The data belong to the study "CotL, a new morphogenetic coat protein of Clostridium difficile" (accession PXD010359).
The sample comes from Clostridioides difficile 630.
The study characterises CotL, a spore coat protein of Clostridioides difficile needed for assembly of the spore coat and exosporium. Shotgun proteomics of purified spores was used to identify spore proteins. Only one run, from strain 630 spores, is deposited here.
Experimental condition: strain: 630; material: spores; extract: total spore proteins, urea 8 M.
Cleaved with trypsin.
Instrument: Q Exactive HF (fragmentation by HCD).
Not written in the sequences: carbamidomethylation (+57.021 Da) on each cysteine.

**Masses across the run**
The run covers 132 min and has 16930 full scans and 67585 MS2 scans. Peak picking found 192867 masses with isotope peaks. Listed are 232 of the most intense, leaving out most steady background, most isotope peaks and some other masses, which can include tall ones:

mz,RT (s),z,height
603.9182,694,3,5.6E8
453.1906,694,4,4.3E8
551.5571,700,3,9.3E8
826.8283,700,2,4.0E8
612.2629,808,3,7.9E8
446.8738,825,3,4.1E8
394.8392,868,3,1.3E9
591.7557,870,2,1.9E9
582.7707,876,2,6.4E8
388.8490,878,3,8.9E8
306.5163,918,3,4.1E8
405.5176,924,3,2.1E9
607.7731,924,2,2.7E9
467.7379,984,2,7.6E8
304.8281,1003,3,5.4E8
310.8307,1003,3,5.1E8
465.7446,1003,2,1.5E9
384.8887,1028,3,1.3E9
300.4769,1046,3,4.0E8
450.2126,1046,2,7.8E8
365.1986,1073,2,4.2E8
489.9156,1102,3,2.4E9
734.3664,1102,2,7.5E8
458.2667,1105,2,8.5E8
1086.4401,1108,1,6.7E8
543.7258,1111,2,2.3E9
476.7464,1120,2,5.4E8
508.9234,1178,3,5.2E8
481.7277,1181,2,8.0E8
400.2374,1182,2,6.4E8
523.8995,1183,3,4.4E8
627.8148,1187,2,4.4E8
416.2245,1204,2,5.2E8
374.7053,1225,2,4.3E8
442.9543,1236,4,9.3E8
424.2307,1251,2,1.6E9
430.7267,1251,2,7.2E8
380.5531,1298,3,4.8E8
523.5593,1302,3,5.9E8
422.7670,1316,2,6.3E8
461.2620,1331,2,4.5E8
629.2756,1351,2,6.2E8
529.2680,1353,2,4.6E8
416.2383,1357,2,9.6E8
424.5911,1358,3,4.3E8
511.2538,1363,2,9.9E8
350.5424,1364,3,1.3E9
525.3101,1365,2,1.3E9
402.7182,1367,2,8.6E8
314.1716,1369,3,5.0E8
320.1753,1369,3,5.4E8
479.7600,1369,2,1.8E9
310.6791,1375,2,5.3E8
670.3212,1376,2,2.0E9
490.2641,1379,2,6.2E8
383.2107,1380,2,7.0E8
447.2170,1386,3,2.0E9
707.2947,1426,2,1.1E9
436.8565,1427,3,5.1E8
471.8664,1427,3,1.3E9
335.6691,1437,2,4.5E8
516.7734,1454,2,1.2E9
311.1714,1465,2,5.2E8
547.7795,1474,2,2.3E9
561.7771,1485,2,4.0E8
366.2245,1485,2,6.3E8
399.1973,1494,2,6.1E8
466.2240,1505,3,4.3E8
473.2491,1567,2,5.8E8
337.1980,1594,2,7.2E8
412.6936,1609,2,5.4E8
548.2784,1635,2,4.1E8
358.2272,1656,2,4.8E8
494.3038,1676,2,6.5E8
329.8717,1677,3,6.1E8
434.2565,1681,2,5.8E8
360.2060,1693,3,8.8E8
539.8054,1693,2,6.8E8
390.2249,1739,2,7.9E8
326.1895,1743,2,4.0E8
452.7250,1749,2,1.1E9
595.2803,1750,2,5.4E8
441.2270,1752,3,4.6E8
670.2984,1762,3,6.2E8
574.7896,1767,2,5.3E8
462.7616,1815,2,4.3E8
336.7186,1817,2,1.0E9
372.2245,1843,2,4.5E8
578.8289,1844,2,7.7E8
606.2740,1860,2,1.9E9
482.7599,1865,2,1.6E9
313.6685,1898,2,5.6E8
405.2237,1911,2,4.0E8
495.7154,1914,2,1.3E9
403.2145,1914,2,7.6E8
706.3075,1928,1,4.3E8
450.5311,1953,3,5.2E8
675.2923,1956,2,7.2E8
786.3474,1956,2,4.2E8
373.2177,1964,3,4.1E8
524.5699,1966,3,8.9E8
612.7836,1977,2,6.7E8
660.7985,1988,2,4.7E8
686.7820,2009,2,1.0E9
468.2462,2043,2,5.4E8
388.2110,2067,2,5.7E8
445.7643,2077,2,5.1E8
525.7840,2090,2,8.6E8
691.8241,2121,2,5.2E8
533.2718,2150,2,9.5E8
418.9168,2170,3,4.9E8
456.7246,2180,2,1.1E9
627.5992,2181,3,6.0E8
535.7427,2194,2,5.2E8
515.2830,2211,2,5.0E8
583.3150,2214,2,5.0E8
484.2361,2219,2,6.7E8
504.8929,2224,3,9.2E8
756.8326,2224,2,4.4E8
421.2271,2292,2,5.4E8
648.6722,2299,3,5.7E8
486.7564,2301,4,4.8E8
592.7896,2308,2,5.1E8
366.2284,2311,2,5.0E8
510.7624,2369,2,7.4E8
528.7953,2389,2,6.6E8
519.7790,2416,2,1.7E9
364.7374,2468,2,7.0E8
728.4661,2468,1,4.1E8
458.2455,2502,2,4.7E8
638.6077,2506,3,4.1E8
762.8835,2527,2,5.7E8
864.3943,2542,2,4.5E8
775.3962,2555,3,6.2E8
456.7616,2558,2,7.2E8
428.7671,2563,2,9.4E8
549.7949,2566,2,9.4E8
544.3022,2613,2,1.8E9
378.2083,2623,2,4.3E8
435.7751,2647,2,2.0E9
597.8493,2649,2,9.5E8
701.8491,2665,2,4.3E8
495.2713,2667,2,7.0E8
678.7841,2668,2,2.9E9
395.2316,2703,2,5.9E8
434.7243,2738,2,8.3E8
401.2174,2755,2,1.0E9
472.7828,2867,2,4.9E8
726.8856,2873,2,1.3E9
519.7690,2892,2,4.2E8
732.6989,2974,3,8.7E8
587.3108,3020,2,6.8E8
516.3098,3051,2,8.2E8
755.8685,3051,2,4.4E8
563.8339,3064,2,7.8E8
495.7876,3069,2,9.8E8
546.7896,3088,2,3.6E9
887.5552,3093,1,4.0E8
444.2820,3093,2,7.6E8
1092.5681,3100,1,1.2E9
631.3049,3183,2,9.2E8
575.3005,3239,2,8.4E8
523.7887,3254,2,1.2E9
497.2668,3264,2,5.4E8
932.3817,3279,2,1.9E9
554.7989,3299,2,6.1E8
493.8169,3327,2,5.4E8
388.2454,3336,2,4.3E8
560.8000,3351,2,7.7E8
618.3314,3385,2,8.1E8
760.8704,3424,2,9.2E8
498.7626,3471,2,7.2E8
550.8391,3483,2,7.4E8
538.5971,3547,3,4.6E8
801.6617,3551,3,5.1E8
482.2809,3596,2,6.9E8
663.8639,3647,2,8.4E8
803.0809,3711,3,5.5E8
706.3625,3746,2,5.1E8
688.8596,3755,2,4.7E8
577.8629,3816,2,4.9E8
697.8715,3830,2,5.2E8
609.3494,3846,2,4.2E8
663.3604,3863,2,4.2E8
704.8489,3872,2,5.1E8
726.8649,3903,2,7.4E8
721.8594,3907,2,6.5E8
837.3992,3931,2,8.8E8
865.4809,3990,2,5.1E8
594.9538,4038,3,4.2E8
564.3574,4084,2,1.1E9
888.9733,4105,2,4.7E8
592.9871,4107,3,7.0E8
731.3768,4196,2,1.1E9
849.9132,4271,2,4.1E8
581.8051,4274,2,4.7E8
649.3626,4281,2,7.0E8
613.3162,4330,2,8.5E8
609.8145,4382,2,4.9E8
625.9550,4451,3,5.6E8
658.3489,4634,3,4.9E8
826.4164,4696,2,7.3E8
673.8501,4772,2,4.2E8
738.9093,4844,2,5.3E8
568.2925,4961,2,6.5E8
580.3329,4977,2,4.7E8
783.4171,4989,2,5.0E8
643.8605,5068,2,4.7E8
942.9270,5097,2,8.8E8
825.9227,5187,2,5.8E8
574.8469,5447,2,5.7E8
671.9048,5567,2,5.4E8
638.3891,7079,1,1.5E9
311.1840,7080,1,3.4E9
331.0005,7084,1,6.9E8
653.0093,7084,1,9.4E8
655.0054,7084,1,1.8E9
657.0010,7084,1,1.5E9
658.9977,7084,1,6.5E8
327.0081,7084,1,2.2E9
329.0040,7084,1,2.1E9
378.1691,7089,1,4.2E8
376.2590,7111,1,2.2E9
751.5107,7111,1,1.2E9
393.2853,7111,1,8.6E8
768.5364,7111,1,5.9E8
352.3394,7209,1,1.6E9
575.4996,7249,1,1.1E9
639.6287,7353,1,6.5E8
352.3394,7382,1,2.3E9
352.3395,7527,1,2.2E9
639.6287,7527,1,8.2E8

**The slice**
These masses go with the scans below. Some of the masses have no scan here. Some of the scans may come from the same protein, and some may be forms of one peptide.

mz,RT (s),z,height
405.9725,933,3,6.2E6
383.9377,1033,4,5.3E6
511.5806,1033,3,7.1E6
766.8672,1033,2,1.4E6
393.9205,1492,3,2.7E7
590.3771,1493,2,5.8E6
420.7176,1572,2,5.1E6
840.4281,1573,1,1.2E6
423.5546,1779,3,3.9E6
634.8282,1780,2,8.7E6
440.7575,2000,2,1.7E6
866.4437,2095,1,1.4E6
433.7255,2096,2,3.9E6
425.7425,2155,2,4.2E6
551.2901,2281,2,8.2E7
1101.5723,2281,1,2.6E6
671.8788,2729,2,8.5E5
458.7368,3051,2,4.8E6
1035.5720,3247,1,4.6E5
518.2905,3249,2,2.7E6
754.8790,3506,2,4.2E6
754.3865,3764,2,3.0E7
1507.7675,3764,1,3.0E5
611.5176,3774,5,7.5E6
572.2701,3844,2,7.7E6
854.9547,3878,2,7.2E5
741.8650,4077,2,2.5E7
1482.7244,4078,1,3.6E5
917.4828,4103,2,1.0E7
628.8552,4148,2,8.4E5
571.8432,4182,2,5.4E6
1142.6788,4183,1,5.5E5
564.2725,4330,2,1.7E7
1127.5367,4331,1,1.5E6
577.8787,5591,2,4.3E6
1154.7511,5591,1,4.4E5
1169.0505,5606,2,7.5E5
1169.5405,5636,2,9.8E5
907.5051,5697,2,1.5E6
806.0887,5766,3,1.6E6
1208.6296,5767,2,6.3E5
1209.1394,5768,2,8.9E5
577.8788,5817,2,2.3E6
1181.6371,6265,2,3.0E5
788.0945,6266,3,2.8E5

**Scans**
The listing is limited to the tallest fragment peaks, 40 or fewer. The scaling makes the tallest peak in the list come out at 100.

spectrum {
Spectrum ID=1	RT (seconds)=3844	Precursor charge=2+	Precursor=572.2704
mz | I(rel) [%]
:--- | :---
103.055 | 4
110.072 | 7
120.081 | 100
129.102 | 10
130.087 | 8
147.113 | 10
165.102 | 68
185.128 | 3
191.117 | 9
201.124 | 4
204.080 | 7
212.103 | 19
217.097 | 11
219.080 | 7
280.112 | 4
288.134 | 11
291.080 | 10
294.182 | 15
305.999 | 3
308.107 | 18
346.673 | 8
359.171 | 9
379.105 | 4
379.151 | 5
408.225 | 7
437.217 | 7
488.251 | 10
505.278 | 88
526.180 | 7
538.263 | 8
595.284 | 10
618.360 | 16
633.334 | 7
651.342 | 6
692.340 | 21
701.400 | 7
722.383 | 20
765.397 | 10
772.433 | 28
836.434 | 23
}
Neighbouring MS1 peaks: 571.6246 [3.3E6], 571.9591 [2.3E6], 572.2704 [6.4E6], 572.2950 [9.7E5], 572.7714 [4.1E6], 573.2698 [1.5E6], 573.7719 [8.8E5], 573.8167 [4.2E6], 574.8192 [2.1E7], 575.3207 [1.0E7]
Proposed peptide: FCAM(+15.99)IPNFK (0.99)
Peak assignments: 120.081 (imm. F), 505.278 (y4), 772.433 (y7-CH4SO), 836.434 (y7), 212.103 (internal PN), 308.107 (b2), 618.360 (y5), 294.182 (y2), 129.102 (y1-H2O), 765.397 (y6), 488.251 (y4-NH3), 147.113 (y1), 359.171 (internal PNF), 130.087 (y1-NH3), 408.225 (y3), 701.400 (y6-CH4SO), 219.080 (internal AM(+15.99)), 526.180 (b4), 280.112 (a2)
Likely also present: DIAHTLALADPNGNYK, charge 3, m/z 571.62; its peaks: 437.217 (b4), 538.263 (b5), 595.284 (y5), 692.340 (y6), 722.383 (b7)

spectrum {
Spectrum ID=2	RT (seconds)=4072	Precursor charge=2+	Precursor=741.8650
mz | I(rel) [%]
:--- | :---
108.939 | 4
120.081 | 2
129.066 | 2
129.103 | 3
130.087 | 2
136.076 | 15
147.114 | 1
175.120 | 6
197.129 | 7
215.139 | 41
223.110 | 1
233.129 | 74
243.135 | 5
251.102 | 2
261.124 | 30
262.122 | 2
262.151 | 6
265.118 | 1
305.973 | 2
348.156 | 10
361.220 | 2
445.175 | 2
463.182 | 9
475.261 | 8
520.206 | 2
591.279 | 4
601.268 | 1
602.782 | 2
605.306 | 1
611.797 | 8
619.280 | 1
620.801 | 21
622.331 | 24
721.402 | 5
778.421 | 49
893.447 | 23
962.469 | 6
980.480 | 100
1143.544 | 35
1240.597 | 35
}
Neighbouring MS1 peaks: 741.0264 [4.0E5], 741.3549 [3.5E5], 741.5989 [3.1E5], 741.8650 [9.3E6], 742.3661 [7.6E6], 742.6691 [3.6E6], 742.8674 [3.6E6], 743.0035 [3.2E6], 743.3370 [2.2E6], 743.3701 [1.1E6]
Proposed peptide: EIPYSDGVFNVSR (0.99)
Peak assignments: 980.480 (y9), 233.129 (internal PY-CO), 778.421 (y7), 215.139 (a2), 1143.544 (y10), 1240.597 (y11), 261.124 (internal PY), 622.331 (y5), 893.447 (y8), 620.801 (y11++), 136.076 (imm. Y), 348.156 (internal PYS), 463.182 (internal PYSD), 611.797 (y11-H2O++), 475.261 (y4), 962.469 (y9-H2O), 262.151 (y2), 175.120 (y1), 243.135 (b2), 721.402 (y6), 120.081 (imm. F), 361.220 (y3), 251.102 (internal YS), 520.206 (internal PYSDG), 223.110 (internal YS-CO), 605.306 (y5-NH3)

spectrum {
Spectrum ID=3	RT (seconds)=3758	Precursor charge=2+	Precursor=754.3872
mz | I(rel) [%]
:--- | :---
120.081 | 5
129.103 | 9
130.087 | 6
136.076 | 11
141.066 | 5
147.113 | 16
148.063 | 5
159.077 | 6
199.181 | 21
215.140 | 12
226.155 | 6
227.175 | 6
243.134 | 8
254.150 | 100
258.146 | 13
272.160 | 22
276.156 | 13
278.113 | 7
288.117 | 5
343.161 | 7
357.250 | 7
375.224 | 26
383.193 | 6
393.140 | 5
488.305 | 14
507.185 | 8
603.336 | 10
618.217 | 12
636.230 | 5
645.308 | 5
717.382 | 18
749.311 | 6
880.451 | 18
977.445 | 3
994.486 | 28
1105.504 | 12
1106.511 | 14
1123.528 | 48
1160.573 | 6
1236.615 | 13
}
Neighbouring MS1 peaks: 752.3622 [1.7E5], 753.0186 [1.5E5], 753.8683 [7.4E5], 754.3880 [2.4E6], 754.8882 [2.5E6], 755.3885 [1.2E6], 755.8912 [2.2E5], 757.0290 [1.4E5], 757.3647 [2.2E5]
Proposed peptide: GTLIENYNDIVEK (0.99)
Peak assignments: 254.150 (b3-H2O), 1123.528 (y9), 994.486 (y8), 375.224 (y3), 272.160 (b3), 199.181 (internal LI-CO), 717.382 (y6), 880.451 (y7), 147.113 (y1), 488.305 (y4), 1106.511 (y9-NH3), 1236.615 (y10), 276.156 (y2), 258.146 (y2-H2O), 215.140 (internal TL), 136.076 (imm. Y), 603.336 (y5), 129.103 (y1-H2O), 243.134 (internal IE), 507.185 (internal NYND), 343.161 (internal NDI), 278.113 (internal NY), 159.077 (b2), 130.087 (y1-NH3), 227.175 (internal LI), 141.066 (b2-H2O), 393.140 (internal YND)

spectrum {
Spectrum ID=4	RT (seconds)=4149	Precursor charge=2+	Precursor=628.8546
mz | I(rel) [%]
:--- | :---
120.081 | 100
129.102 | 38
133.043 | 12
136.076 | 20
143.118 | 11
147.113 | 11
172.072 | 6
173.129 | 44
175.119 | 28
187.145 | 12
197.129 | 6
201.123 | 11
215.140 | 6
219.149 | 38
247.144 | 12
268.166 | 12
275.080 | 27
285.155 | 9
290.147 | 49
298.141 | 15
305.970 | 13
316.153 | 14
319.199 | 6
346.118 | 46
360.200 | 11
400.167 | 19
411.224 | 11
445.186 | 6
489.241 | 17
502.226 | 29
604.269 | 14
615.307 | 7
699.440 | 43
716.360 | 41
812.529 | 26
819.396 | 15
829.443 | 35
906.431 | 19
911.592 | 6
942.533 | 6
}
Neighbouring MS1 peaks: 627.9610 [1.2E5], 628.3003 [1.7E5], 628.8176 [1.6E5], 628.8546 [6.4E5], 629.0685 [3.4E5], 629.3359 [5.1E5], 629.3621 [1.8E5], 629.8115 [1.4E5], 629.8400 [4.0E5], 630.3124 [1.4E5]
Proposed peptide: CNAVLPGLIATK (0.99)
Peak assignments: 346.118 (b3), 699.440 (y7), 129.102 (y1-H2O), 275.080 (b2), 812.529 (y8), 133.043 (a1), 268.166 (internal LPG), 147.113 (y1), 285.155 (internal NAV), 445.186 (b4), 911.592 (y9), 319.199 (y3)

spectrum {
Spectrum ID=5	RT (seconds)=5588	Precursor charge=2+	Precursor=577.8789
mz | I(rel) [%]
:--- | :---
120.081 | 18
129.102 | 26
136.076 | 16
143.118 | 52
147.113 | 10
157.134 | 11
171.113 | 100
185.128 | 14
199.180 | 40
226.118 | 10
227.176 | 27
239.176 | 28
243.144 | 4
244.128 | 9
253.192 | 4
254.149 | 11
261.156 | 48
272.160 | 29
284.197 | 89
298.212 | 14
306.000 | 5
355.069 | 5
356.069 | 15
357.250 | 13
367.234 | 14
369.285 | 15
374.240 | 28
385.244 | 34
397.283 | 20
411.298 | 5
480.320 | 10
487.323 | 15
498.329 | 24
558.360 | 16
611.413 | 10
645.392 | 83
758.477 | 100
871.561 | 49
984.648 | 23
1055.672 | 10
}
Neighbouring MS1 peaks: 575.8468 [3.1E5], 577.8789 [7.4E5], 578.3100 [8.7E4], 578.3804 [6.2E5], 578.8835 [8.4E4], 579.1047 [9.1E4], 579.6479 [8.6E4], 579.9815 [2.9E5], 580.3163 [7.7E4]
Proposed peptide: VALLISALLNK (0.99)
Peak assignments: 758.477 (y7), 171.113 (b2), 284.197 (b3), 645.392 (y6), 143.118 (a2), 871.561 (y8), 261.156 (y2), 199.180 (internal LL-CO), 385.244 (internal LISA), 272.160 (internal ISA), 374.240 (y3), 227.176 (internal LL), 129.102 (y1-H2O), 984.648 (y9), 397.283 (b4), 558.360 (y5), 369.285 (a4), 487.323 (y4), 298.212 (internal ALL), 185.128 (internal AL), 254.149 (internal ISA-H2O), 157.134 (internal AL-CO), 147.113 (y1), 244.128 (y2-NH3), 411.298 (internal ALLI), 243.144 (y2-H2O)

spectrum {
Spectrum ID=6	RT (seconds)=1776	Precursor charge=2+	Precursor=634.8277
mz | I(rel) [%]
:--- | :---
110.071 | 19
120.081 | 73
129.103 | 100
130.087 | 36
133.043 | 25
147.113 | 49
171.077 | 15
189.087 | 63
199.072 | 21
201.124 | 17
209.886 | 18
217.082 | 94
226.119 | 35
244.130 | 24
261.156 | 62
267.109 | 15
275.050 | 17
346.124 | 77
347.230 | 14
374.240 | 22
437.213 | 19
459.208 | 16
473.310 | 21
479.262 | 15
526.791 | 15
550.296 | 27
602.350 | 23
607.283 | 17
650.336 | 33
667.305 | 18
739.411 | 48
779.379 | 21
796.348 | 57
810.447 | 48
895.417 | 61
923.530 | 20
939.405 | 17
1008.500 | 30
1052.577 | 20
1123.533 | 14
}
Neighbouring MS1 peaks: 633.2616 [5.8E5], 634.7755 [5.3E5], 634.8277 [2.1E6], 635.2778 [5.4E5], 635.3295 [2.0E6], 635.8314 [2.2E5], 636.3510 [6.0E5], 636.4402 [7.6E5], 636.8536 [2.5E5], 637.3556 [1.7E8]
Proposed peptide: SEELAHEVINK (0.99)
Peak assignments: 129.103 (y1-H2O), 217.082 (b2), 346.124 (b3), 189.087 (a2), 261.156 (y2), 895.417 (b8), 796.348 (b7), 147.113 (y1), 739.411 (y6), 810.447 (y7), 130.087 (y1-NH3), 1008.500 (b9), 244.130 (y2-NH3), 602.350 (y5), 374.240 (y3), 199.072 (b2-H2O), 473.310 (y4), 923.530 (y8), 1052.577 (y9), 110.071 (imm. H), 437.213 (internal AHEV), 667.305 (b6), 459.208 (b4), 526.791 (y9++), 479.262 (internal HEVI), 267.109 (internal HE)

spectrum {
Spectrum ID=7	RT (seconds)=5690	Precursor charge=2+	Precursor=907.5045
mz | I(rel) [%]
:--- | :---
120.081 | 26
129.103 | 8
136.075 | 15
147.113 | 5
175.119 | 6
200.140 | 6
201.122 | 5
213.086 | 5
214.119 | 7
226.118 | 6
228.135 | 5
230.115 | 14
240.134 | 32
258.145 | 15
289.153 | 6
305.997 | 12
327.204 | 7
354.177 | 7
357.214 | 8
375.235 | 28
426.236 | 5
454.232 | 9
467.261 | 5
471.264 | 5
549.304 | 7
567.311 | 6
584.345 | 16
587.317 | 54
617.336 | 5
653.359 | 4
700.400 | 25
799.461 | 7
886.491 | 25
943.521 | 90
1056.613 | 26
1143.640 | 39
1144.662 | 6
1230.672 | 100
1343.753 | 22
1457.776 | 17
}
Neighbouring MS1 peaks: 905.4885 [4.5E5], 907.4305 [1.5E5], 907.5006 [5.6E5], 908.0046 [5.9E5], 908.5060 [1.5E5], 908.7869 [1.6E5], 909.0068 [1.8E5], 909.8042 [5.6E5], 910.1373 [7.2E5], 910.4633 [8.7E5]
Proposed peptide: GSIVNISSIGSVLPDLSR (0.99)
Peak assignments: 1230.672 (y12), 943.521 (y9), 587.317 (y5), 1143.640 (y11), 240.134 (b3-H2O), 375.235 (y3), 1056.613 (y10), 700.400 (y6), 886.491 (y8), 1343.753 (y13), 584.345 (b6), 258.145 (b3), 454.232 (b5-NH3), 357.214 (b4), 799.461 (y7), 327.204 (internal IVN), 214.119 (internal VN), 200.140 (internal NI-CO), 567.311 (b6-NH3), 175.119 (y1), 228.135 (internal NI), 213.086 (internal PD), 201.122 (internal SI), 653.359 (b7-H2O)

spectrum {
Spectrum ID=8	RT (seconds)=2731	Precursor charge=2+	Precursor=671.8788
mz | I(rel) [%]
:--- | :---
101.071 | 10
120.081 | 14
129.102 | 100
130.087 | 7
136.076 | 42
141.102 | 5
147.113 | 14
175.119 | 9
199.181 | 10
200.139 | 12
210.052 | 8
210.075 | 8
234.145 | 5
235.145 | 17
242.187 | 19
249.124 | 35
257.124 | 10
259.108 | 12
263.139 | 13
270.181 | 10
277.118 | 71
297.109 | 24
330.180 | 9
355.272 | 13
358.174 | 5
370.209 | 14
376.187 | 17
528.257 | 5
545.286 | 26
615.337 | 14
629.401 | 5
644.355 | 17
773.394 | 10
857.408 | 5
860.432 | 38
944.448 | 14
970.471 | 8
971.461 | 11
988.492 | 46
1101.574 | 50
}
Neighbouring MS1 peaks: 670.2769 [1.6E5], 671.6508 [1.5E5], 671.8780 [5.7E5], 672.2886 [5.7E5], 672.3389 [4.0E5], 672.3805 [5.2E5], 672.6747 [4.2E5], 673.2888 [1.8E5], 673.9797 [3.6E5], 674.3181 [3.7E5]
Proposed peptide: IKIQSEVPICR (0.99)
Peak assignments: 1101.574 (y9), 988.492 (y8), 860.432 (y7), 545.286 (y4), 242.187 (b2), 644.355 (y5), 615.337 (y10++), 355.272 (b3), 971.461 (y8-NH3), 101.071 (imm. Q), 773.394 (y6), 175.119 (y1), 970.471 (y8-H2O), 528.257 (y4-NH3)

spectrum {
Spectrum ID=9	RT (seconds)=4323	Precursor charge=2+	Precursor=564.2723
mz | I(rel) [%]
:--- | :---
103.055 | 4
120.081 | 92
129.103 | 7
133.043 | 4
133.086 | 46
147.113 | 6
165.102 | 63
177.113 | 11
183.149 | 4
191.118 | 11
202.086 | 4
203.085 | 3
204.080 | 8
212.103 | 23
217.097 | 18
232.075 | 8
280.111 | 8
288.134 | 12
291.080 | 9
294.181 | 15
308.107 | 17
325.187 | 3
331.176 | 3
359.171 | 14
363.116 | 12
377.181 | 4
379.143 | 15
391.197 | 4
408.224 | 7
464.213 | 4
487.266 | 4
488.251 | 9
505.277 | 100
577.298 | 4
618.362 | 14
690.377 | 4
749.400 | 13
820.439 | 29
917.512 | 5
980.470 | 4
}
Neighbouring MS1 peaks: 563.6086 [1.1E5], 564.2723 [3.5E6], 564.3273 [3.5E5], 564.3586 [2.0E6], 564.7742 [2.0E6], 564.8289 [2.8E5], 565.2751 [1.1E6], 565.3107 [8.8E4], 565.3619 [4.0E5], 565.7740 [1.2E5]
Relative to scan 1, the neutral mass is about 16.00 Da lighter. Shared peaks include that scan's b2, y1, y2, y3, y4 and y5. Moved by the same mass: scan 1's y6 to 749.400, y7 to 820.439.
Proposed peptide: FCAMIPNFK (0.99)
Peak assignments: 505.277 (y4), 120.081 (imm. F), 820.439 (y7), 212.103 (internal PN), 308.107 (b2), 294.181 (y2), 379.143 (b3), 618.362 (y5), 359.171 (internal PNF), 749.400 (y6), 363.116 (internal CAM), 488.251 (y4-NH3), 204.080 (internal CA-CO), 280.111 (a2), 232.075 (internal CA), 408.224 (y3), 129.103 (y1-H2O), 147.113 (y1), 391.197 (y3-NH3), 133.043 (imm. C(cam)), 980.470 (y8), 487.266 (y4-H2O), 325.187 (internal IPN), 203.085 (internal AM)

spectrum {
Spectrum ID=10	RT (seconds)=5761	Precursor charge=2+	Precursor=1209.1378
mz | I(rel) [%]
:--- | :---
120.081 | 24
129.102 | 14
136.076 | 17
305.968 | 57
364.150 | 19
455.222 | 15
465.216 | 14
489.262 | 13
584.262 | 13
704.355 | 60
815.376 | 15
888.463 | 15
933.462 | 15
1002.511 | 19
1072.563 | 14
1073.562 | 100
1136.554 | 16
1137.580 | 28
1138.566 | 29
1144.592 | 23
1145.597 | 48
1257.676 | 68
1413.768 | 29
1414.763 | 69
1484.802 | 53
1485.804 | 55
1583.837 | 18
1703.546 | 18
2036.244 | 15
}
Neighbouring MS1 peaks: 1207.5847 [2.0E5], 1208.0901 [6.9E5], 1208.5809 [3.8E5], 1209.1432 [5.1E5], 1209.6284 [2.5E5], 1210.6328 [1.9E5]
Proposed peptide: GLGSSASCIVAGVIAANALSGANLDK as its M+1 isotope (0.90)
Peak assignments: 1073.562 (y11), 1414.763 (b16), 1257.676 (y13), 704.355 (y7), 1485.804 (y16 iso1), 1484.802 (y16), 1145.597 (y12 iso1), 1413.768 (y15), 1144.592 (y12), 1002.511 (y10), 815.376 (b9-H2O), 455.222 (b6-H2O), 888.463 (y9), 129.102 (y1-H2O), 489.262 (y4)

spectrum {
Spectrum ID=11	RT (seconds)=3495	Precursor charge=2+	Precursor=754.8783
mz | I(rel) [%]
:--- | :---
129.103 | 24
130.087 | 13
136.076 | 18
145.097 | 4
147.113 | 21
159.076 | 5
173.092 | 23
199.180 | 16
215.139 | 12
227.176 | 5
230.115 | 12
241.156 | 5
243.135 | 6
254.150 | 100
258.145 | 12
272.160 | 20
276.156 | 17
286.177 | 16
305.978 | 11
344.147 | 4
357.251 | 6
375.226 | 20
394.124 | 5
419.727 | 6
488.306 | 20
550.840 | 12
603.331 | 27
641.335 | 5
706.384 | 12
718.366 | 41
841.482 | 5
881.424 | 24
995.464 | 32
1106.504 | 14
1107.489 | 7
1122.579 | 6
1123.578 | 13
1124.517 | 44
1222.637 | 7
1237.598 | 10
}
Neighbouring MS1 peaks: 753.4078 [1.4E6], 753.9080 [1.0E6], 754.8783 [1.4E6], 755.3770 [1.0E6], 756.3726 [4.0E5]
Relative to scan 3, this peptide measures about 0.98 Da heavier. The peaks in common include scan 3's b2, b3, y1, y2, y3, y4 and y5. Shifted by that mass: that scan's y6 to 718.366, y7 to 881.424, y8 to 995.464, y9 to 1124.517, y10 to 1237.598.
Proposed peptide: GTLIENYN(+0.98)DIVEK (0.99)
Peak assignments: 254.150 (b3-H2O), 1124.517 (y9), 718.366 (y6), 995.464 (y8), 603.331 (y5), 129.103 (y1-H2O), 881.424 (y7), 147.113 (y1), 488.306 (y4), 375.226 (y3), 272.160 (b3), 136.076 (imm. Y), 276.156 (y2), 199.180 (internal LI-CO), 1106.504 (y9-H2O), 130.087 (y1-NH3), 258.145 (y2-H2O), 215.139 (internal TL), 1237.598 (y10), 1107.489 (y9-NH3), 243.135 (internal IE), 394.124 (internal YN(+0.98)D), 159.076 (b2), 227.176 (internal LI), 344.147 (internal N(+0.98)DI)

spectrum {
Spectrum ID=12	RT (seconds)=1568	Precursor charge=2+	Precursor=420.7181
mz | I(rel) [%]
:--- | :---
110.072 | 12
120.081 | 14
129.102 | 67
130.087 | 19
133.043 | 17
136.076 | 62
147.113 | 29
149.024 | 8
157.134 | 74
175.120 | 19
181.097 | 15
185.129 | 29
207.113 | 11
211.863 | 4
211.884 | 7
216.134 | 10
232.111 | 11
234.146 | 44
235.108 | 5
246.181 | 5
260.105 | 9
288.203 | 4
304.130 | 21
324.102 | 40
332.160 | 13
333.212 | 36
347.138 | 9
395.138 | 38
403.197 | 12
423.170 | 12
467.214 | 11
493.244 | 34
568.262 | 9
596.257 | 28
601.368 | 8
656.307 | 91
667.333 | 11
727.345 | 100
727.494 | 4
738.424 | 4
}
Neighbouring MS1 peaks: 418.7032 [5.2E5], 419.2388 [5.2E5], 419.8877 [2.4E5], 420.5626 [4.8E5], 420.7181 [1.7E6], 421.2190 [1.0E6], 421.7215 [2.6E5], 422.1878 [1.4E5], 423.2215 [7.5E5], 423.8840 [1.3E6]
Proposed peptide: IAYCVSK (0.99)
Peak assignments: 727.345 (y6), 656.307 (y5), 157.134 (a2), 129.102 (y1-H2O), 136.076 (imm. Y), 234.146 (y2), 324.102 (internal YC), 395.138 (internal AYC), 333.212 (y3), 493.244 (y4), 147.113 (y1), 185.129 (b2), 130.087 (y1-NH3), 133.043 (imm. C(cam)), 423.170 (internal YCV), 207.113 (internal AY-CO), 232.111 (internal CV-CO), 216.134 (y2-H2O), 260.105 (internal CV), 347.138 (internal CVS), 235.108 (internal AY)

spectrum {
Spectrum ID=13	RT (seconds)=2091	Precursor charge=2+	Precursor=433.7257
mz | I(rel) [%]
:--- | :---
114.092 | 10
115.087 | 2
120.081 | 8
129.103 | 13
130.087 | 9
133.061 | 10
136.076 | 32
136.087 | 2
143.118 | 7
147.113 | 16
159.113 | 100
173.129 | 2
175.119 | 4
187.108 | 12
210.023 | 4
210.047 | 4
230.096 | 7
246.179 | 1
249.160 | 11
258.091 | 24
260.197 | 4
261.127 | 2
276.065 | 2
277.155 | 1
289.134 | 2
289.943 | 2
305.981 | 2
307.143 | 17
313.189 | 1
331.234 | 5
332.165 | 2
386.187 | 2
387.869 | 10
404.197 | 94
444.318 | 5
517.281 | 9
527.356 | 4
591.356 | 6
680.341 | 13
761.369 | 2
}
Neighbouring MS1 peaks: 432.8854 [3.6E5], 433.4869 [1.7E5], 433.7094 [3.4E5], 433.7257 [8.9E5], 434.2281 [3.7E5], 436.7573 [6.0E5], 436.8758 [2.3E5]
Proposed peptide: SVYLPCK (0.99)
Peak assignments: 159.113 (a2), 404.197 (y3), 136.076 (imm. Y), 258.091 (internal PC), 307.143 (y2), 147.113 (y1), 680.341 (y5), 129.103 (y1-H2O), 187.108 (b2), 249.160 (internal YL-CO), 517.281 (y4), 130.087 (y1-NH3), 230.096 (internal PC-CO), 332.165 (b3-H2O), 289.134 (y2-H2O), 386.187 (y3-H2O), 277.155 (internal YL)

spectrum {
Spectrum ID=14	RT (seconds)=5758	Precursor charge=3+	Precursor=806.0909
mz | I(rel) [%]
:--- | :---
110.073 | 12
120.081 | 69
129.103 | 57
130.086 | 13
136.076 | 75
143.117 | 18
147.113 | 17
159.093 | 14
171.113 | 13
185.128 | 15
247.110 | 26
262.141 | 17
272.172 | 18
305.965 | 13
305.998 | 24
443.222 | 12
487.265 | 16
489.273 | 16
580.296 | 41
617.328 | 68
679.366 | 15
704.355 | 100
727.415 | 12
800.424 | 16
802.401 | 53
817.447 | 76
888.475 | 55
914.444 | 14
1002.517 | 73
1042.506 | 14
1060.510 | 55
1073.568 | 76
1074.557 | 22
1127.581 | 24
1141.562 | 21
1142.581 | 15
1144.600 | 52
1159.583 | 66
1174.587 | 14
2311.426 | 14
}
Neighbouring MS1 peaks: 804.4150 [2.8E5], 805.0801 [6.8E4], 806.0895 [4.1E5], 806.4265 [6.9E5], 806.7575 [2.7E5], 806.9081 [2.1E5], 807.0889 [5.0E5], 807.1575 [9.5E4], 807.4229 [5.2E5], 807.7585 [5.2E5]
Proposed peptide: GLGSSASCIVAGVIAANALSGANLDK (0.99)
Peak assignments: 704.355 (y7), 1073.568 (y11), 817.447 (y8), 1002.517 (y10), 617.328 (y6), 1159.583 (b13), 129.103 (y1-H2O), 1060.510 (b12), 888.475 (y9), 1144.600 (y12), 1127.581 (y12-NH3), 1141.562 (b13-H2O), 143.117 (a2), 262.141 (y2), 147.113 (y1), 489.273 (y4), 800.424 (precursor-NH3+++), 185.128 (internal IA), 1042.506 (b12-H2O), 914.444 (b10-H2O), 171.113 (b2), 130.086 (y1-NH3)

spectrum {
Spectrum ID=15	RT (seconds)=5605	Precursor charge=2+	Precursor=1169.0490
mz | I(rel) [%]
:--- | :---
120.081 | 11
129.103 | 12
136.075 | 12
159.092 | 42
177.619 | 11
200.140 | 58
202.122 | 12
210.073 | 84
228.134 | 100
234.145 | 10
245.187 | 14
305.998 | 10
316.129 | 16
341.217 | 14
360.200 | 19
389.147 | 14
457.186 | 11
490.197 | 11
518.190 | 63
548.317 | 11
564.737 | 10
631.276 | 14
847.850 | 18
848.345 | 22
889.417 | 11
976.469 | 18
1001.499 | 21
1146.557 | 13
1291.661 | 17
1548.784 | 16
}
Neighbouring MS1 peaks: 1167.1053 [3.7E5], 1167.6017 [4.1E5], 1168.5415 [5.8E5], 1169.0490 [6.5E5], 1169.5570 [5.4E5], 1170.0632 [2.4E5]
Proposed peptide: SDWEIKELCCDSNGAVLNII as its M+1 isotope (0.85); else other (0.15)
Peak assignments: 228.134 (internal GAV), 518.190 (b4), 159.092 (imm. W), 848.345 (b14++ iso1), 1001.499 (b8), 847.850 (b14++), 389.147 (b3), 245.187 (y2), 631.276 (b5), 490.197 (a4)

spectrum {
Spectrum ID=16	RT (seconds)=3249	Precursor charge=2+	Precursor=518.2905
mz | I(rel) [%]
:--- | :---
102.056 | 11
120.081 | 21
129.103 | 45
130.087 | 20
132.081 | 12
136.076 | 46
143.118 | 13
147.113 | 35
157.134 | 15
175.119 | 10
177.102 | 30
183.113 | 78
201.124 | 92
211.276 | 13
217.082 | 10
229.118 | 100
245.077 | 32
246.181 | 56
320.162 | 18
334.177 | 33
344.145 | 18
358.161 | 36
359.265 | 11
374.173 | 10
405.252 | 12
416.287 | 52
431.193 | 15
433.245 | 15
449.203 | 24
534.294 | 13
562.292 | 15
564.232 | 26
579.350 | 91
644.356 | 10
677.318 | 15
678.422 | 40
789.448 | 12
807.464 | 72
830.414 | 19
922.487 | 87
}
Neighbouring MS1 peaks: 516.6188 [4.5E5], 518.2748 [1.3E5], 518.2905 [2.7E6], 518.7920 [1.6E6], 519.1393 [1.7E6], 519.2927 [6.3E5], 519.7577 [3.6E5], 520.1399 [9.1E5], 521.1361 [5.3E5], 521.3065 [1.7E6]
Proposed peptide: LDEVYGIVK (0.99)
Peak assignments: 229.118 (b2), 201.124 (a2), 579.350 (y5), 922.487 (y8), 807.464 (y7), 246.181 (y2), 416.287 (y4), 136.076 (imm. Y), 129.103 (y1-H2O), 678.422 (y6), 358.161 (b3), 147.113 (y1), 334.177 (internal YGI), 245.077 (internal DE), 449.203 (internal EVYG), 130.087 (y1-NH3), 344.145 (internal DEV), 320.162 (internal VYG), 677.318 (b6), 433.245 (internal VYGI), 789.448 (y7-H2O), 359.265 (y3), 102.056 (imm. E), 217.082 (internal DE-CO)

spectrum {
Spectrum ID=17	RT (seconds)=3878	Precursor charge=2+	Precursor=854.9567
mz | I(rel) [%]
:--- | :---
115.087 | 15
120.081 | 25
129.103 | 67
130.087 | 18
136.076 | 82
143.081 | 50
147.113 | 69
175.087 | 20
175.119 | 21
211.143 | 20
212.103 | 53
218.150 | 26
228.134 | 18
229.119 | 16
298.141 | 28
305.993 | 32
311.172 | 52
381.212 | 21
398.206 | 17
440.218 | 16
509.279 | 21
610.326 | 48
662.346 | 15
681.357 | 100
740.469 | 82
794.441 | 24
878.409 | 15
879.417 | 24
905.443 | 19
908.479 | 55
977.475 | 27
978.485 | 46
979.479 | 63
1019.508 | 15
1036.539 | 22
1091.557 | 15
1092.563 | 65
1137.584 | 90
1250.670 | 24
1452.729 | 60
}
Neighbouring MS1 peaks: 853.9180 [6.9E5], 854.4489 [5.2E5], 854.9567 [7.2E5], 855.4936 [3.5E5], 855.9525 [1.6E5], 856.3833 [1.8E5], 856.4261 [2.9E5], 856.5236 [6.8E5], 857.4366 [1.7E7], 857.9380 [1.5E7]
Proposed peptide: AAIN(+0.98)SLTQNIATQYAK as its M+1 isotope (0.80); else AAINSLTQNIATQYAK as its M+2 isotope (0.10)
Either deamidation, or the instrument picked a heavier isotope.
Peak assignments (first sequence): 681.357 (y6), 1137.584 (y10), 136.076 (imm. Y), 147.113 (y1), 129.103 (y1-H2O), 1452.729 (y13), 908.479 (y8), 143.081 (b2), 610.326 (y5), 218.150 (y2), 794.441 (y7), 1250.670 (y11), 1036.539 (y9), 509.279 (y4), 381.212 (y3), 130.087 (y1-NH3), 228.134 (internal NI), 440.218 (b5-H2O), 229.119 (internal IN(+0.98)), 115.087 (a2), 1019.508 (y9-NH3)

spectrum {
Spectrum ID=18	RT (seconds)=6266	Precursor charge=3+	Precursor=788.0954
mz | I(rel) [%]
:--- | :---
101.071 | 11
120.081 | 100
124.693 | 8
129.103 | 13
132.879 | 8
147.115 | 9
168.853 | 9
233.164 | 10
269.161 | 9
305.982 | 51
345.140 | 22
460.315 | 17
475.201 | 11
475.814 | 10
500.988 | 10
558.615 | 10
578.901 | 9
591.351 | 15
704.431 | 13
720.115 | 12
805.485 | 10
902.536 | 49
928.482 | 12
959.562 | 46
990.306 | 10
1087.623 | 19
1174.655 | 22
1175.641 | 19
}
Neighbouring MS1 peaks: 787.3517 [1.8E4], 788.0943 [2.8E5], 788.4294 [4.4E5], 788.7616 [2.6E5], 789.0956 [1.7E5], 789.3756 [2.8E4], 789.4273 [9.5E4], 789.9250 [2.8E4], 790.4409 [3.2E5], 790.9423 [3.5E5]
Proposed peptide: SEQLNSIGVFLSGAGPTIMSLIK (0.99)
Peak assignments: 120.081 (imm. F), 902.536 (y8), 959.562 (y9), 1174.655 (y12), 345.140 (b3), 1087.623 (y11), 460.315 (y4), 591.351 (y5), 129.103 (y1-H2O), 704.431 (y6), 928.482 (b9), 101.071 (imm. Q), 805.485 (y7), 147.115 (y1)

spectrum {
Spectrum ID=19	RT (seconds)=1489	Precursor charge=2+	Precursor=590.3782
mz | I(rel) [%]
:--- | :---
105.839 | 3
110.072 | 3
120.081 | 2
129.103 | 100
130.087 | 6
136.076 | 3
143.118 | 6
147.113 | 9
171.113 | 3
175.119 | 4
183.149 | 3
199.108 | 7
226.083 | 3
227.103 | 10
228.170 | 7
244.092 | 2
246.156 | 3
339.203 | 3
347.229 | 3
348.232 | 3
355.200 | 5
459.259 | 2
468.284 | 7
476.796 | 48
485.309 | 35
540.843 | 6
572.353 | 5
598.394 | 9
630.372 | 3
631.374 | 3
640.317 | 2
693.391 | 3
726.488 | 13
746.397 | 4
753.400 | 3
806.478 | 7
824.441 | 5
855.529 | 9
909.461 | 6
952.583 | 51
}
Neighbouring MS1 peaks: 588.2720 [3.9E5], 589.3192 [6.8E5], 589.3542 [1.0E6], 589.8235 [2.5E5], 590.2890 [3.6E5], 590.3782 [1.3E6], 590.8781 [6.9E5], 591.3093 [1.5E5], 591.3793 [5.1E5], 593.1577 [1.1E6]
Proposed peptide: VKPEKIPAGIK (0.99)
Peak assignments: 129.103 (y1-H2O), 952.583 (y9), 476.796 (y9++), 485.309 (y5), 726.488 (y7), 227.103 (internal PE), 147.113 (y1), 855.529 (y8), 598.394 (y6), 468.284 (y5-NH3), 228.170 (b2), 199.108 (internal PE-CO), 143.118 (internal GI-CO), 130.087 (y1-NH3), 540.843 (y10++), 355.200 (internal KPE), 339.203 (internal IPAG), 171.113 (internal GI)

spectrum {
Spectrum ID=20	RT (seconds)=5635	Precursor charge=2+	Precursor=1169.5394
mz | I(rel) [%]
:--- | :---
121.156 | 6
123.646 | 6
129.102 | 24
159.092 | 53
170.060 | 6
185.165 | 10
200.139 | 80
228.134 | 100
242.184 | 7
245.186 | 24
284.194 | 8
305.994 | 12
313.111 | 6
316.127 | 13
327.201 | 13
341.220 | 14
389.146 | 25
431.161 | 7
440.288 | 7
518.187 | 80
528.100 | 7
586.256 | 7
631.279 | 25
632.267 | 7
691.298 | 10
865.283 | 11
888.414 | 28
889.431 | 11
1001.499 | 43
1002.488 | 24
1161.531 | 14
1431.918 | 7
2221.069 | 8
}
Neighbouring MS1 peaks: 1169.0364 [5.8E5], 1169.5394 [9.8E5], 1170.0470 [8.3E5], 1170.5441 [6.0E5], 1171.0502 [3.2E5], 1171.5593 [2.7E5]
Proposed peptide: SDWEIKELCCDSN(+0.98)GAVLNII as its M+1 isotope (0.85); else other (0.15)
Peak assignments: 228.134 (internal LN), 200.139 (internal LN-CO), 518.187 (b4), 159.092 (imm. W), 1001.499 (b8), 888.414 (b7), 631.279 (b5), 389.146 (b3), 245.186 (y2), 1161.531 (b9), 341.220 (y3-H2O), 327.201 (internal VLN), 431.161 (internal DWE), 440.288 (internal VLNI)

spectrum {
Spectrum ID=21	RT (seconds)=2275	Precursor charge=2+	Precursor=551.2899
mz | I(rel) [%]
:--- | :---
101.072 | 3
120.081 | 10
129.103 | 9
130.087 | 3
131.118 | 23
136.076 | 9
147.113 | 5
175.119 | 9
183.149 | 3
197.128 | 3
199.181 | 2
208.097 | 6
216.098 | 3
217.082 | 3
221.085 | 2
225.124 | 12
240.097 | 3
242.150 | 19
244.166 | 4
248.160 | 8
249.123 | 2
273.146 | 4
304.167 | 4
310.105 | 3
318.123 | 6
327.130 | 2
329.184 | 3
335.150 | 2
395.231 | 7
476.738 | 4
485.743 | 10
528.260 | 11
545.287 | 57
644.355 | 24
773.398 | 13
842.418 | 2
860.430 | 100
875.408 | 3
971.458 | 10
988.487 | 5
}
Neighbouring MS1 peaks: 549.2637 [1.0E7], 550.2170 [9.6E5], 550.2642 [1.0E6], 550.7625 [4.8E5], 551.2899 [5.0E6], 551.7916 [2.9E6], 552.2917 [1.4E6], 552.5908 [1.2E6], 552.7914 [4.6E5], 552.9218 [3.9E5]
Against scan 8, the neutral mass is about 241.18 Da lighter. Shared peaks include scan 8's y1, y4, y5, y6, y7 and y8.
Proposed peptide: IQSEVPICR (0.99)
Peak assignments: 860.430 (y7), 545.287 (y4), 644.355 (y5), 242.150 (b2), 773.398 (y6), 225.124 (b2-NH3), 528.260 (y4-NH3), 485.743 (y8-H2O++), 971.458 (y8-NH3), 175.119 (y1), 318.123 (y2-NH3), 988.487 (y8), 273.146 (y4++), 329.184 (b3), 217.082 (internal SE), 101.072 (imm. Q), 216.098 (internal QS), 197.128 (internal VP), 335.150 (y2), 842.418 (y7-H2O)

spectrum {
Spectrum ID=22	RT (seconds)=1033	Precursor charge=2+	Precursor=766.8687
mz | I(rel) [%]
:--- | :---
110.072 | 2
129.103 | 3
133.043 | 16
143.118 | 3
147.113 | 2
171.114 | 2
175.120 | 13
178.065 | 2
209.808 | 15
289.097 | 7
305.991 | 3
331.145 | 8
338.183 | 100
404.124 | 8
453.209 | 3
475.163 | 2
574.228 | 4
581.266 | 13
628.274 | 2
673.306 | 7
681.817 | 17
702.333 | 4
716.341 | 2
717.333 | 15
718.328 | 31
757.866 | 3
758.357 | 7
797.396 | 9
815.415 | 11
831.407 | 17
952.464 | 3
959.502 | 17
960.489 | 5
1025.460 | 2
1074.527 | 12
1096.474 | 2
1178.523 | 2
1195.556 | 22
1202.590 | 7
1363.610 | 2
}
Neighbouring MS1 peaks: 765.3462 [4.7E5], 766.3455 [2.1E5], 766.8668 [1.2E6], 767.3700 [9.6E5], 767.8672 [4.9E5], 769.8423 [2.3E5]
Proposed peptide: VACQDKLHQDYR (0.99)
Peak assignments: 338.183 (y2), 718.328 (y5), 1195.556 (b10), 681.817 (y10++), 831.407 (y6), 959.502 (y7), 133.043 (imm. C(cam)), 717.333 (y11++), 175.120 (y1), 581.266 (y4), 1074.527 (y8), 815.415 (b7), 797.396 (b7-H2O), 331.145 (b3), 404.124 (internal CQD), 1202.590 (y9), 758.357 (precursor-NH3++), 289.097 (internal CQ), 673.306 (y10-NH3++), 574.228 (b5), 702.333 (b6), 453.209 (y3), 952.464 (b8), 757.866 (precursor-H2O++), 143.118 (a2), 171.114 (b2), 1178.523 (b10-NH3), 475.163 (internal ACQD), 110.072 (imm. H)

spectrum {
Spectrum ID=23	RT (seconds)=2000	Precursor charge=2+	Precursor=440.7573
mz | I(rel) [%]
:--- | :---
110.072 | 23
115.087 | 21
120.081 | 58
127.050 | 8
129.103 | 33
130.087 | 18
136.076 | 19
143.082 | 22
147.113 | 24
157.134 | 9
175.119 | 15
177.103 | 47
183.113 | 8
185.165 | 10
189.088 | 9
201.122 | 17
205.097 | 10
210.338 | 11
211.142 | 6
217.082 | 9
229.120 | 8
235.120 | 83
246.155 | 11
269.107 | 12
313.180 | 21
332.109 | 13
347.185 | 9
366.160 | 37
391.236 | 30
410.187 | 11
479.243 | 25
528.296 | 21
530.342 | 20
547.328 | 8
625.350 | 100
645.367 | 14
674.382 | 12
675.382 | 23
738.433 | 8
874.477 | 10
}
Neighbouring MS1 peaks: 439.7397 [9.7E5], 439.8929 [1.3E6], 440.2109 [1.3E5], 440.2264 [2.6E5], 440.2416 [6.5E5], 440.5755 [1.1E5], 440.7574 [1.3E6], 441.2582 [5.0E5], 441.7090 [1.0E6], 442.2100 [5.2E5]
Proposed peptide: AAIPHMIK (0.99)
Peak assignments: 625.350 (y5), 366.160 (internal PHM), 129.103 (y1-H2O), 391.236 (y3), 479.243 (internal IPHM), 147.113 (y1), 110.072 (imm. H), 143.082 (b2), 115.087 (a2), 528.296 (y4), 313.180 (y5++), 130.087 (y1-NH3), 738.433 (y6)

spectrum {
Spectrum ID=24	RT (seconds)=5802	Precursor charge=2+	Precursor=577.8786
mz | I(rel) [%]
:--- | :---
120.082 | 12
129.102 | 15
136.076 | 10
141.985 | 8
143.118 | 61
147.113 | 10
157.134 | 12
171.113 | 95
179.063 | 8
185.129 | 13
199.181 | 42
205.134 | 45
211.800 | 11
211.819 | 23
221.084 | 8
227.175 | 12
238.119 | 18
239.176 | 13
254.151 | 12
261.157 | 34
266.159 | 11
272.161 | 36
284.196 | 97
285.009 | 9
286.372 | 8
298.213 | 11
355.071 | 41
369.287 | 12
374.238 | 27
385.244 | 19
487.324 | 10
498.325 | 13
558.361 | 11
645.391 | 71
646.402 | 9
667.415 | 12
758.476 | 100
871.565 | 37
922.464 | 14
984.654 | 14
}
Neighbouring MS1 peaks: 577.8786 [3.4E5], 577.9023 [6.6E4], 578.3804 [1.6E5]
Same precursor as scan 5, but 4 min later. The peaks in common include scan 5's y2, y3, y4, y5, y6, y7, y8 and y9.
Proposed peptide: VALLISALLNK (0.99)
Peak assignments: 758.476 (y7), 284.196 (b3), 171.113 (b2), 645.391 (y6), 143.118 (a2), 199.181 (internal LL-CO), 871.565 (y8), 272.161 (internal ISA), 261.157 (y2), 374.238 (y3), 385.244 (internal LISA), 129.102 (y1-H2O), 984.654 (y9), 185.129 (internal AL), 157.134 (internal AL-CO), 254.151 (internal ISA-H2O), 227.175 (internal LL), 298.213 (internal ALL), 558.361 (y5), 487.324 (y4), 147.113 (y1)

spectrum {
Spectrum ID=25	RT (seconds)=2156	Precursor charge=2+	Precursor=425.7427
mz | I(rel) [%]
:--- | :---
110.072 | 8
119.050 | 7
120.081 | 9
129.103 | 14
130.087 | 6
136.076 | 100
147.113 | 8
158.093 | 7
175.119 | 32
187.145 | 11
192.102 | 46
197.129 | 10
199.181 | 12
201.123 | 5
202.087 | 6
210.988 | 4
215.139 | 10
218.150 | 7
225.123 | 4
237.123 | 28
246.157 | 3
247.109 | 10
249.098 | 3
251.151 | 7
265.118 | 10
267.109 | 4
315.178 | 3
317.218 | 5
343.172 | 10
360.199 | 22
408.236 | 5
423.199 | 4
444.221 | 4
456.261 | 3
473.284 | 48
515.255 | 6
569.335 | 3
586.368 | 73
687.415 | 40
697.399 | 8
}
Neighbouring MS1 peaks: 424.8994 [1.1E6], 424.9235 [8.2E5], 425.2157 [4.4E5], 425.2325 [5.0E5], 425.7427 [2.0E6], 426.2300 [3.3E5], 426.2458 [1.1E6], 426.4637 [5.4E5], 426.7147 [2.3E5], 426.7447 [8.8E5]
Proposed peptide: YTIINAR (0.98)
Peak assignments: 136.076 (imm. Y), 586.368 (y5), 473.284 (y4), 687.415 (y6), 175.119 (y1), 237.123 (a2), 360.199 (y3), 187.145 (internal TI-CO), 197.129 (internal TI-H2O), 343.172 (y3-NH3), 215.139 (internal TI), 265.118 (b2), 247.109 (b2-H2O), 158.093 (y1-NH3), 246.157 (y2), 456.261 (y4-NH3), 569.335 (y5-NH3)

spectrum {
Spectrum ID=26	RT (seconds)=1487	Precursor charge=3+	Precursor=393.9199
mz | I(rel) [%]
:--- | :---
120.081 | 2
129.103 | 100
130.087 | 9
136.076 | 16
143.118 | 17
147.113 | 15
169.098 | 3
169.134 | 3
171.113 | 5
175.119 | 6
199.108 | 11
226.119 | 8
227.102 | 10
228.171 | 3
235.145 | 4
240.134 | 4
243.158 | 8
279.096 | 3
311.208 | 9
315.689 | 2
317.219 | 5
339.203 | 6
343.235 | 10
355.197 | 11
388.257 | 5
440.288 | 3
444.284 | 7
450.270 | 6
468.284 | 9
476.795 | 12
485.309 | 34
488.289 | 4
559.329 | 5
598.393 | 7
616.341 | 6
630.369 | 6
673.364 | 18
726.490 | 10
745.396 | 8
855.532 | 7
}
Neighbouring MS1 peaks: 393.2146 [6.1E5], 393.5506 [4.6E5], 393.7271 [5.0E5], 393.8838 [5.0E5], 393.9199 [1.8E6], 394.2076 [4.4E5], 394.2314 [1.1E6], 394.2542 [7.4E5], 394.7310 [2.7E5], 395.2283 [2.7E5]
Same neutral mass as scan 19, in a different charge state and at about the same time. Shared peaks include that scan's b2, y1, y5, y6, y7, y8 and y9++.
Proposed peptide: VKPEKIPAGIK (0.99)
Peak assignments: 129.103 (y1-H2O), 485.309 (y5), 147.113 (y1), 476.795 (y9++), 355.197 (internal KPE), 726.490 (y7), 130.087 (y1-NH3), 468.284 (y5-NH3), 226.119 (internal PAG), 243.158 (y5++), 598.393 (y6), 855.532 (y8), 339.203 (internal IPAG), 317.219 (y3), 388.257 (y4), 228.171 (b2)

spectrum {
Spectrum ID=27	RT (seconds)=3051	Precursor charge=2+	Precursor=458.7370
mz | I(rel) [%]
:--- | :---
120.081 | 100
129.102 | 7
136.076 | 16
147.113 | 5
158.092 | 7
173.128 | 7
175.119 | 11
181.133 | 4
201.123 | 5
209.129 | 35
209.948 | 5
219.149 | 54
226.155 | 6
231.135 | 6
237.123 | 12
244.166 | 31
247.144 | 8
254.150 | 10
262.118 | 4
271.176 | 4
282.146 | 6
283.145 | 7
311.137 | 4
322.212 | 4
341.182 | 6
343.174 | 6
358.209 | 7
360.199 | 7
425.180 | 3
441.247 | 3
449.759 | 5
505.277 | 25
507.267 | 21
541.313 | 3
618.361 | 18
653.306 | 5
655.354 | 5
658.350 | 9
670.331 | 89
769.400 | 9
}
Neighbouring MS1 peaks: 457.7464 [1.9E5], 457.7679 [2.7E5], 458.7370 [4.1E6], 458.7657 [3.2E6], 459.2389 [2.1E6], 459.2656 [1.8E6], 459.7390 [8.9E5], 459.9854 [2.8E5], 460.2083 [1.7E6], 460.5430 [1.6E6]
Proposed peptide: FVYFNAR (0.99)
Peak assignments: 120.081 (imm. F), 670.331 (y5), 219.149 (a2), 507.267 (y4), 136.076 (imm. Y), 175.119 (y1), 769.400 (y6), 247.144 (b2), 360.199 (y3), 283.145 (internal YF-CO), 158.092 (y1-NH3), 343.174 (y3-NH3), 653.306 (b5-H2O), 311.137 (internal YF), 262.118 (internal FN), 425.180 (internal YFN)

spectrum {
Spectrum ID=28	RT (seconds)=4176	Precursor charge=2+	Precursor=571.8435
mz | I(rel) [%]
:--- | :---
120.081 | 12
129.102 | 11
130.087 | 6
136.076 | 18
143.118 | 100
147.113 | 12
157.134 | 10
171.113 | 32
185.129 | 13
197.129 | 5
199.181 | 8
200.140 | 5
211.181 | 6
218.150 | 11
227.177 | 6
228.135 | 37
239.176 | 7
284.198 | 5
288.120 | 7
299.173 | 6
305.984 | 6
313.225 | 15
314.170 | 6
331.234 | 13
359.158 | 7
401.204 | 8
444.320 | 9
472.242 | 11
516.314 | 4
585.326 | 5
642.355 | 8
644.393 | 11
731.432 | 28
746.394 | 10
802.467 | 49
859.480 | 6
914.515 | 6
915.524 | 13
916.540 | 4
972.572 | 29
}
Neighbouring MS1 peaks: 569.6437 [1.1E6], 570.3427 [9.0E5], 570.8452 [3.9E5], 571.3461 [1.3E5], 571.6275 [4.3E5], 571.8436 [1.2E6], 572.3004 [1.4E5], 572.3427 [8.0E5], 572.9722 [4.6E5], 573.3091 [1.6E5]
Proposed peptide: GIGLASAEILAK (0.99)
Peak assignments: 143.118 (a2), 802.467 (y8), 228.135 (b3), 171.113 (b2), 972.572 (y10), 731.432 (y7), 313.225 (y3-H2O), 331.234 (y3), 185.129 (internal LA), 147.113 (y1), 129.102 (y1-H2O), 218.150 (y2), 644.393 (y6), 157.134 (internal LA-CO), 444.320 (y4), 401.204 (internal SAEI), 199.181 (internal IL-CO), 359.158 (internal ASAE), 288.120 (internal SAE), 130.087 (y1-NH3), 314.170 (internal AEI), 227.177 (internal IL), 200.140 (a3), 284.198 (internal IGL)

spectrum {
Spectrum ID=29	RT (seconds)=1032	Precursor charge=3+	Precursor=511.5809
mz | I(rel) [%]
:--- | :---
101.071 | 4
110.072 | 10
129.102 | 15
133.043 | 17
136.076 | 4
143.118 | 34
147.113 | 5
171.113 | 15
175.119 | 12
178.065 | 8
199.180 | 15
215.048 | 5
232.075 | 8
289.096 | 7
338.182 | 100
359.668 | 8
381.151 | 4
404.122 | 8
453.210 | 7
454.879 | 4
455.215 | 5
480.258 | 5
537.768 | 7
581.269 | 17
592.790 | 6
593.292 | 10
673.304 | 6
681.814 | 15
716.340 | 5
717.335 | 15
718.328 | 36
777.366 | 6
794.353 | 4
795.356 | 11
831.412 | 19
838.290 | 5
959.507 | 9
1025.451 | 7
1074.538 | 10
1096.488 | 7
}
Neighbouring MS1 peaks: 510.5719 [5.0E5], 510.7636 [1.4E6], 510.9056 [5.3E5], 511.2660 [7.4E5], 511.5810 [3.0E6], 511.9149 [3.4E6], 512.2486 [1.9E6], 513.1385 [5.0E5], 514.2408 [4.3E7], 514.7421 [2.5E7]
The same neutral mass as scan 22, in a different charge state and at about the same time. Recurring here: scan 22's y3, y4, y5, y6, y7, y8, y10++ and y11++.
Proposed peptide: VACQDKLHQDYR (0.99)
Peak assignments: 338.182 (y2), 718.328 (y5), 143.118 (a2), 831.412 (y6), 581.269 (y4), 133.043 (imm. C(cam)), 681.814 (y10++), 717.335 (y11++), 171.113 (b2), 175.119 (y1), 110.072 (imm. H), 1074.538 (y8), 593.292 (y9-NH3++), 959.507 (y7), 359.668 (y5++), 232.075 (internal AC), 404.122 (internal CQD), 537.768 (y8++), 289.096 (internal CQ), 453.210 (y3), 673.304 (y10-NH3++), 592.790 (y9-H2O++), 455.215 (y10+++ iso1), 480.258 (y7++), 101.071 (imm. Q), 136.076 (imm. Y), 454.879 (y10+++), 381.151 (internal HQD)

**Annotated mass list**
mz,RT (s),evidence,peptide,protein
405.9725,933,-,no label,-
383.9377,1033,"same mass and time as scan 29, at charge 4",VACQDKLHQDYR,thrB
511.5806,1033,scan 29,VACQDKLHQDYR,thrB
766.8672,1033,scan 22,VACQDKLHQDYR,thrB
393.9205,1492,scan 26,VKPEKIPAGIK,thrB
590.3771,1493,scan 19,VKPEKIPAGIK,thrB
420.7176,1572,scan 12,IAYCVSK,NADP-dependent deshydrogenase (Q18CF0)
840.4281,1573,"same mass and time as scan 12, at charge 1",IAYCVSK,NADP-dependent deshydrogenase (Q18CF0)
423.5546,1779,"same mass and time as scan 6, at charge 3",SEELAHEVINK,NADP-dependent deshydrogenase (Q18CF0)
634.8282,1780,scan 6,SEELAHEVINK,NADP-dependent deshydrogenase (Q18CF0)
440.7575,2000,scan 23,AAIPHMIK,NADP-dependent deshydrogenase (Q18CF0)
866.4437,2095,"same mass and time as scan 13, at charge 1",SVYLPCK,NADP-dependent deshydrogenase (Q18CF0)
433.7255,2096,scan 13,SVYLPCK,NADP-dependent deshydrogenase (Q18CF0)
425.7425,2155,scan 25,YTIINAR,Uncharacterized protein (Q18CA5)
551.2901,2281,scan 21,IQSEVPICR,thrB
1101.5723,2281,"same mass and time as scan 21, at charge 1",IQSEVPICR,thrB
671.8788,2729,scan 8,IKIQSEVPICR,thrB
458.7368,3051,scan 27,FVYFNAR,NADP-dependent deshydrogenase (Q18CF0)
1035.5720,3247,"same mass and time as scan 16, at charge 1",LDEVYGIVK,Uncharacterized protein (Q18CA5)
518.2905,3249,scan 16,LDEVYGIVK,Uncharacterized protein (Q18CA5)
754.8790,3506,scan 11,GTLIENYN(+0.98)DIVEK,thrB
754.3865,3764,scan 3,GTLIENYNDIVEK,thrB
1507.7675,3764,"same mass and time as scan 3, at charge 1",GTLIENYNDIVEK,thrB
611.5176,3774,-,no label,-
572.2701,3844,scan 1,FCAM(+15.99)IPNFK,thrB
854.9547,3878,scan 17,AAIN(+0.98)SLTQNIATQYAK as its M+1 isotope (uncertain),NADP-dependent deshydrogenase (Q18CF0)
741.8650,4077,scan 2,EIPYSDGVFNVSR,thrB
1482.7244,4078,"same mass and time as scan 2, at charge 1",EIPYSDGVFNVSR,thrB
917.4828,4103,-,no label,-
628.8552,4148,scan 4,CNAVLPGLIATK,NADP-dependent deshydrogenase (Q18CF0)
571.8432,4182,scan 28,GIGLASAEILAK,NADP-dependent deshydrogenase (Q18CF0)
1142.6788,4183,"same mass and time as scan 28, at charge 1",GIGLASAEILAK,NADP-dependent deshydrogenase (Q18CF0)
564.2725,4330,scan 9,FCAMIPNFK,thrB
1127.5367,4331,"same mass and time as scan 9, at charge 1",FCAMIPNFK,thrB
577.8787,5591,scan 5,VALLISALLNK,thrB
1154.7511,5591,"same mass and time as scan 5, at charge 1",VALLISALLNK,thrB
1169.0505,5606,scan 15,SDWEIKELCCDSNGAVLNII as its M+1 isotope,thrB
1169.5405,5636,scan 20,SDWEIKELCCDSN(+0.98)GAVLNII as its M+1 isotope,thrB
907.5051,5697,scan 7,GSIVNISSIGSVLPDLSR,NADP-dependent deshydrogenase (Q18CF0)
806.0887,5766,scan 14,GLGSSASCIVAGVIAANALSGANLDK,thrB
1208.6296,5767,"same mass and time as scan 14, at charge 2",GLGSSASCIVAGVIAANALSGANLDK,thrB
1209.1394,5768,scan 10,GLGSSASCIVAGVIAANALSGANLDK as its M+1 isotope,thrB
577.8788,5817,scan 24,VALLISALLNK,thrB
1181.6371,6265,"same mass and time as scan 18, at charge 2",SEQLNSIGVFLSGAGPTIMSLIK,thrB
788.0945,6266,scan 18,SEQLNSIGVFLSGAGPTIMSLIK,thrB

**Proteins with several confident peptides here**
- Scans 1, 2, 3, 5, 8, 9, 10, 11, 14, 15, 18, 19, 20, 21, 22, 24, 26 and 29: 11 peptides of Homoserine kinase (thrB, Q185Q8). These scans cover residues 66-113, 161-169, 182-205, 212-259 and 278-297 of its 297 residues.
- Scans 4, 6, 7, 12, 13, 17, 23, 27 and 28: 9 peptides of NADP-dependent deshydrogenase (CD630_00650, Q18CF0). These scans cover residues 17-28, 39-49, 59-65, 120-134, 138-178 and 183-194 of its 262 residues.
- Scans 16 and 25: 2 peptides of Uncharacterized protein (CD630_00200, Q18CA5). These scans cover residues 92-98 and 102-110 of its 137 residues.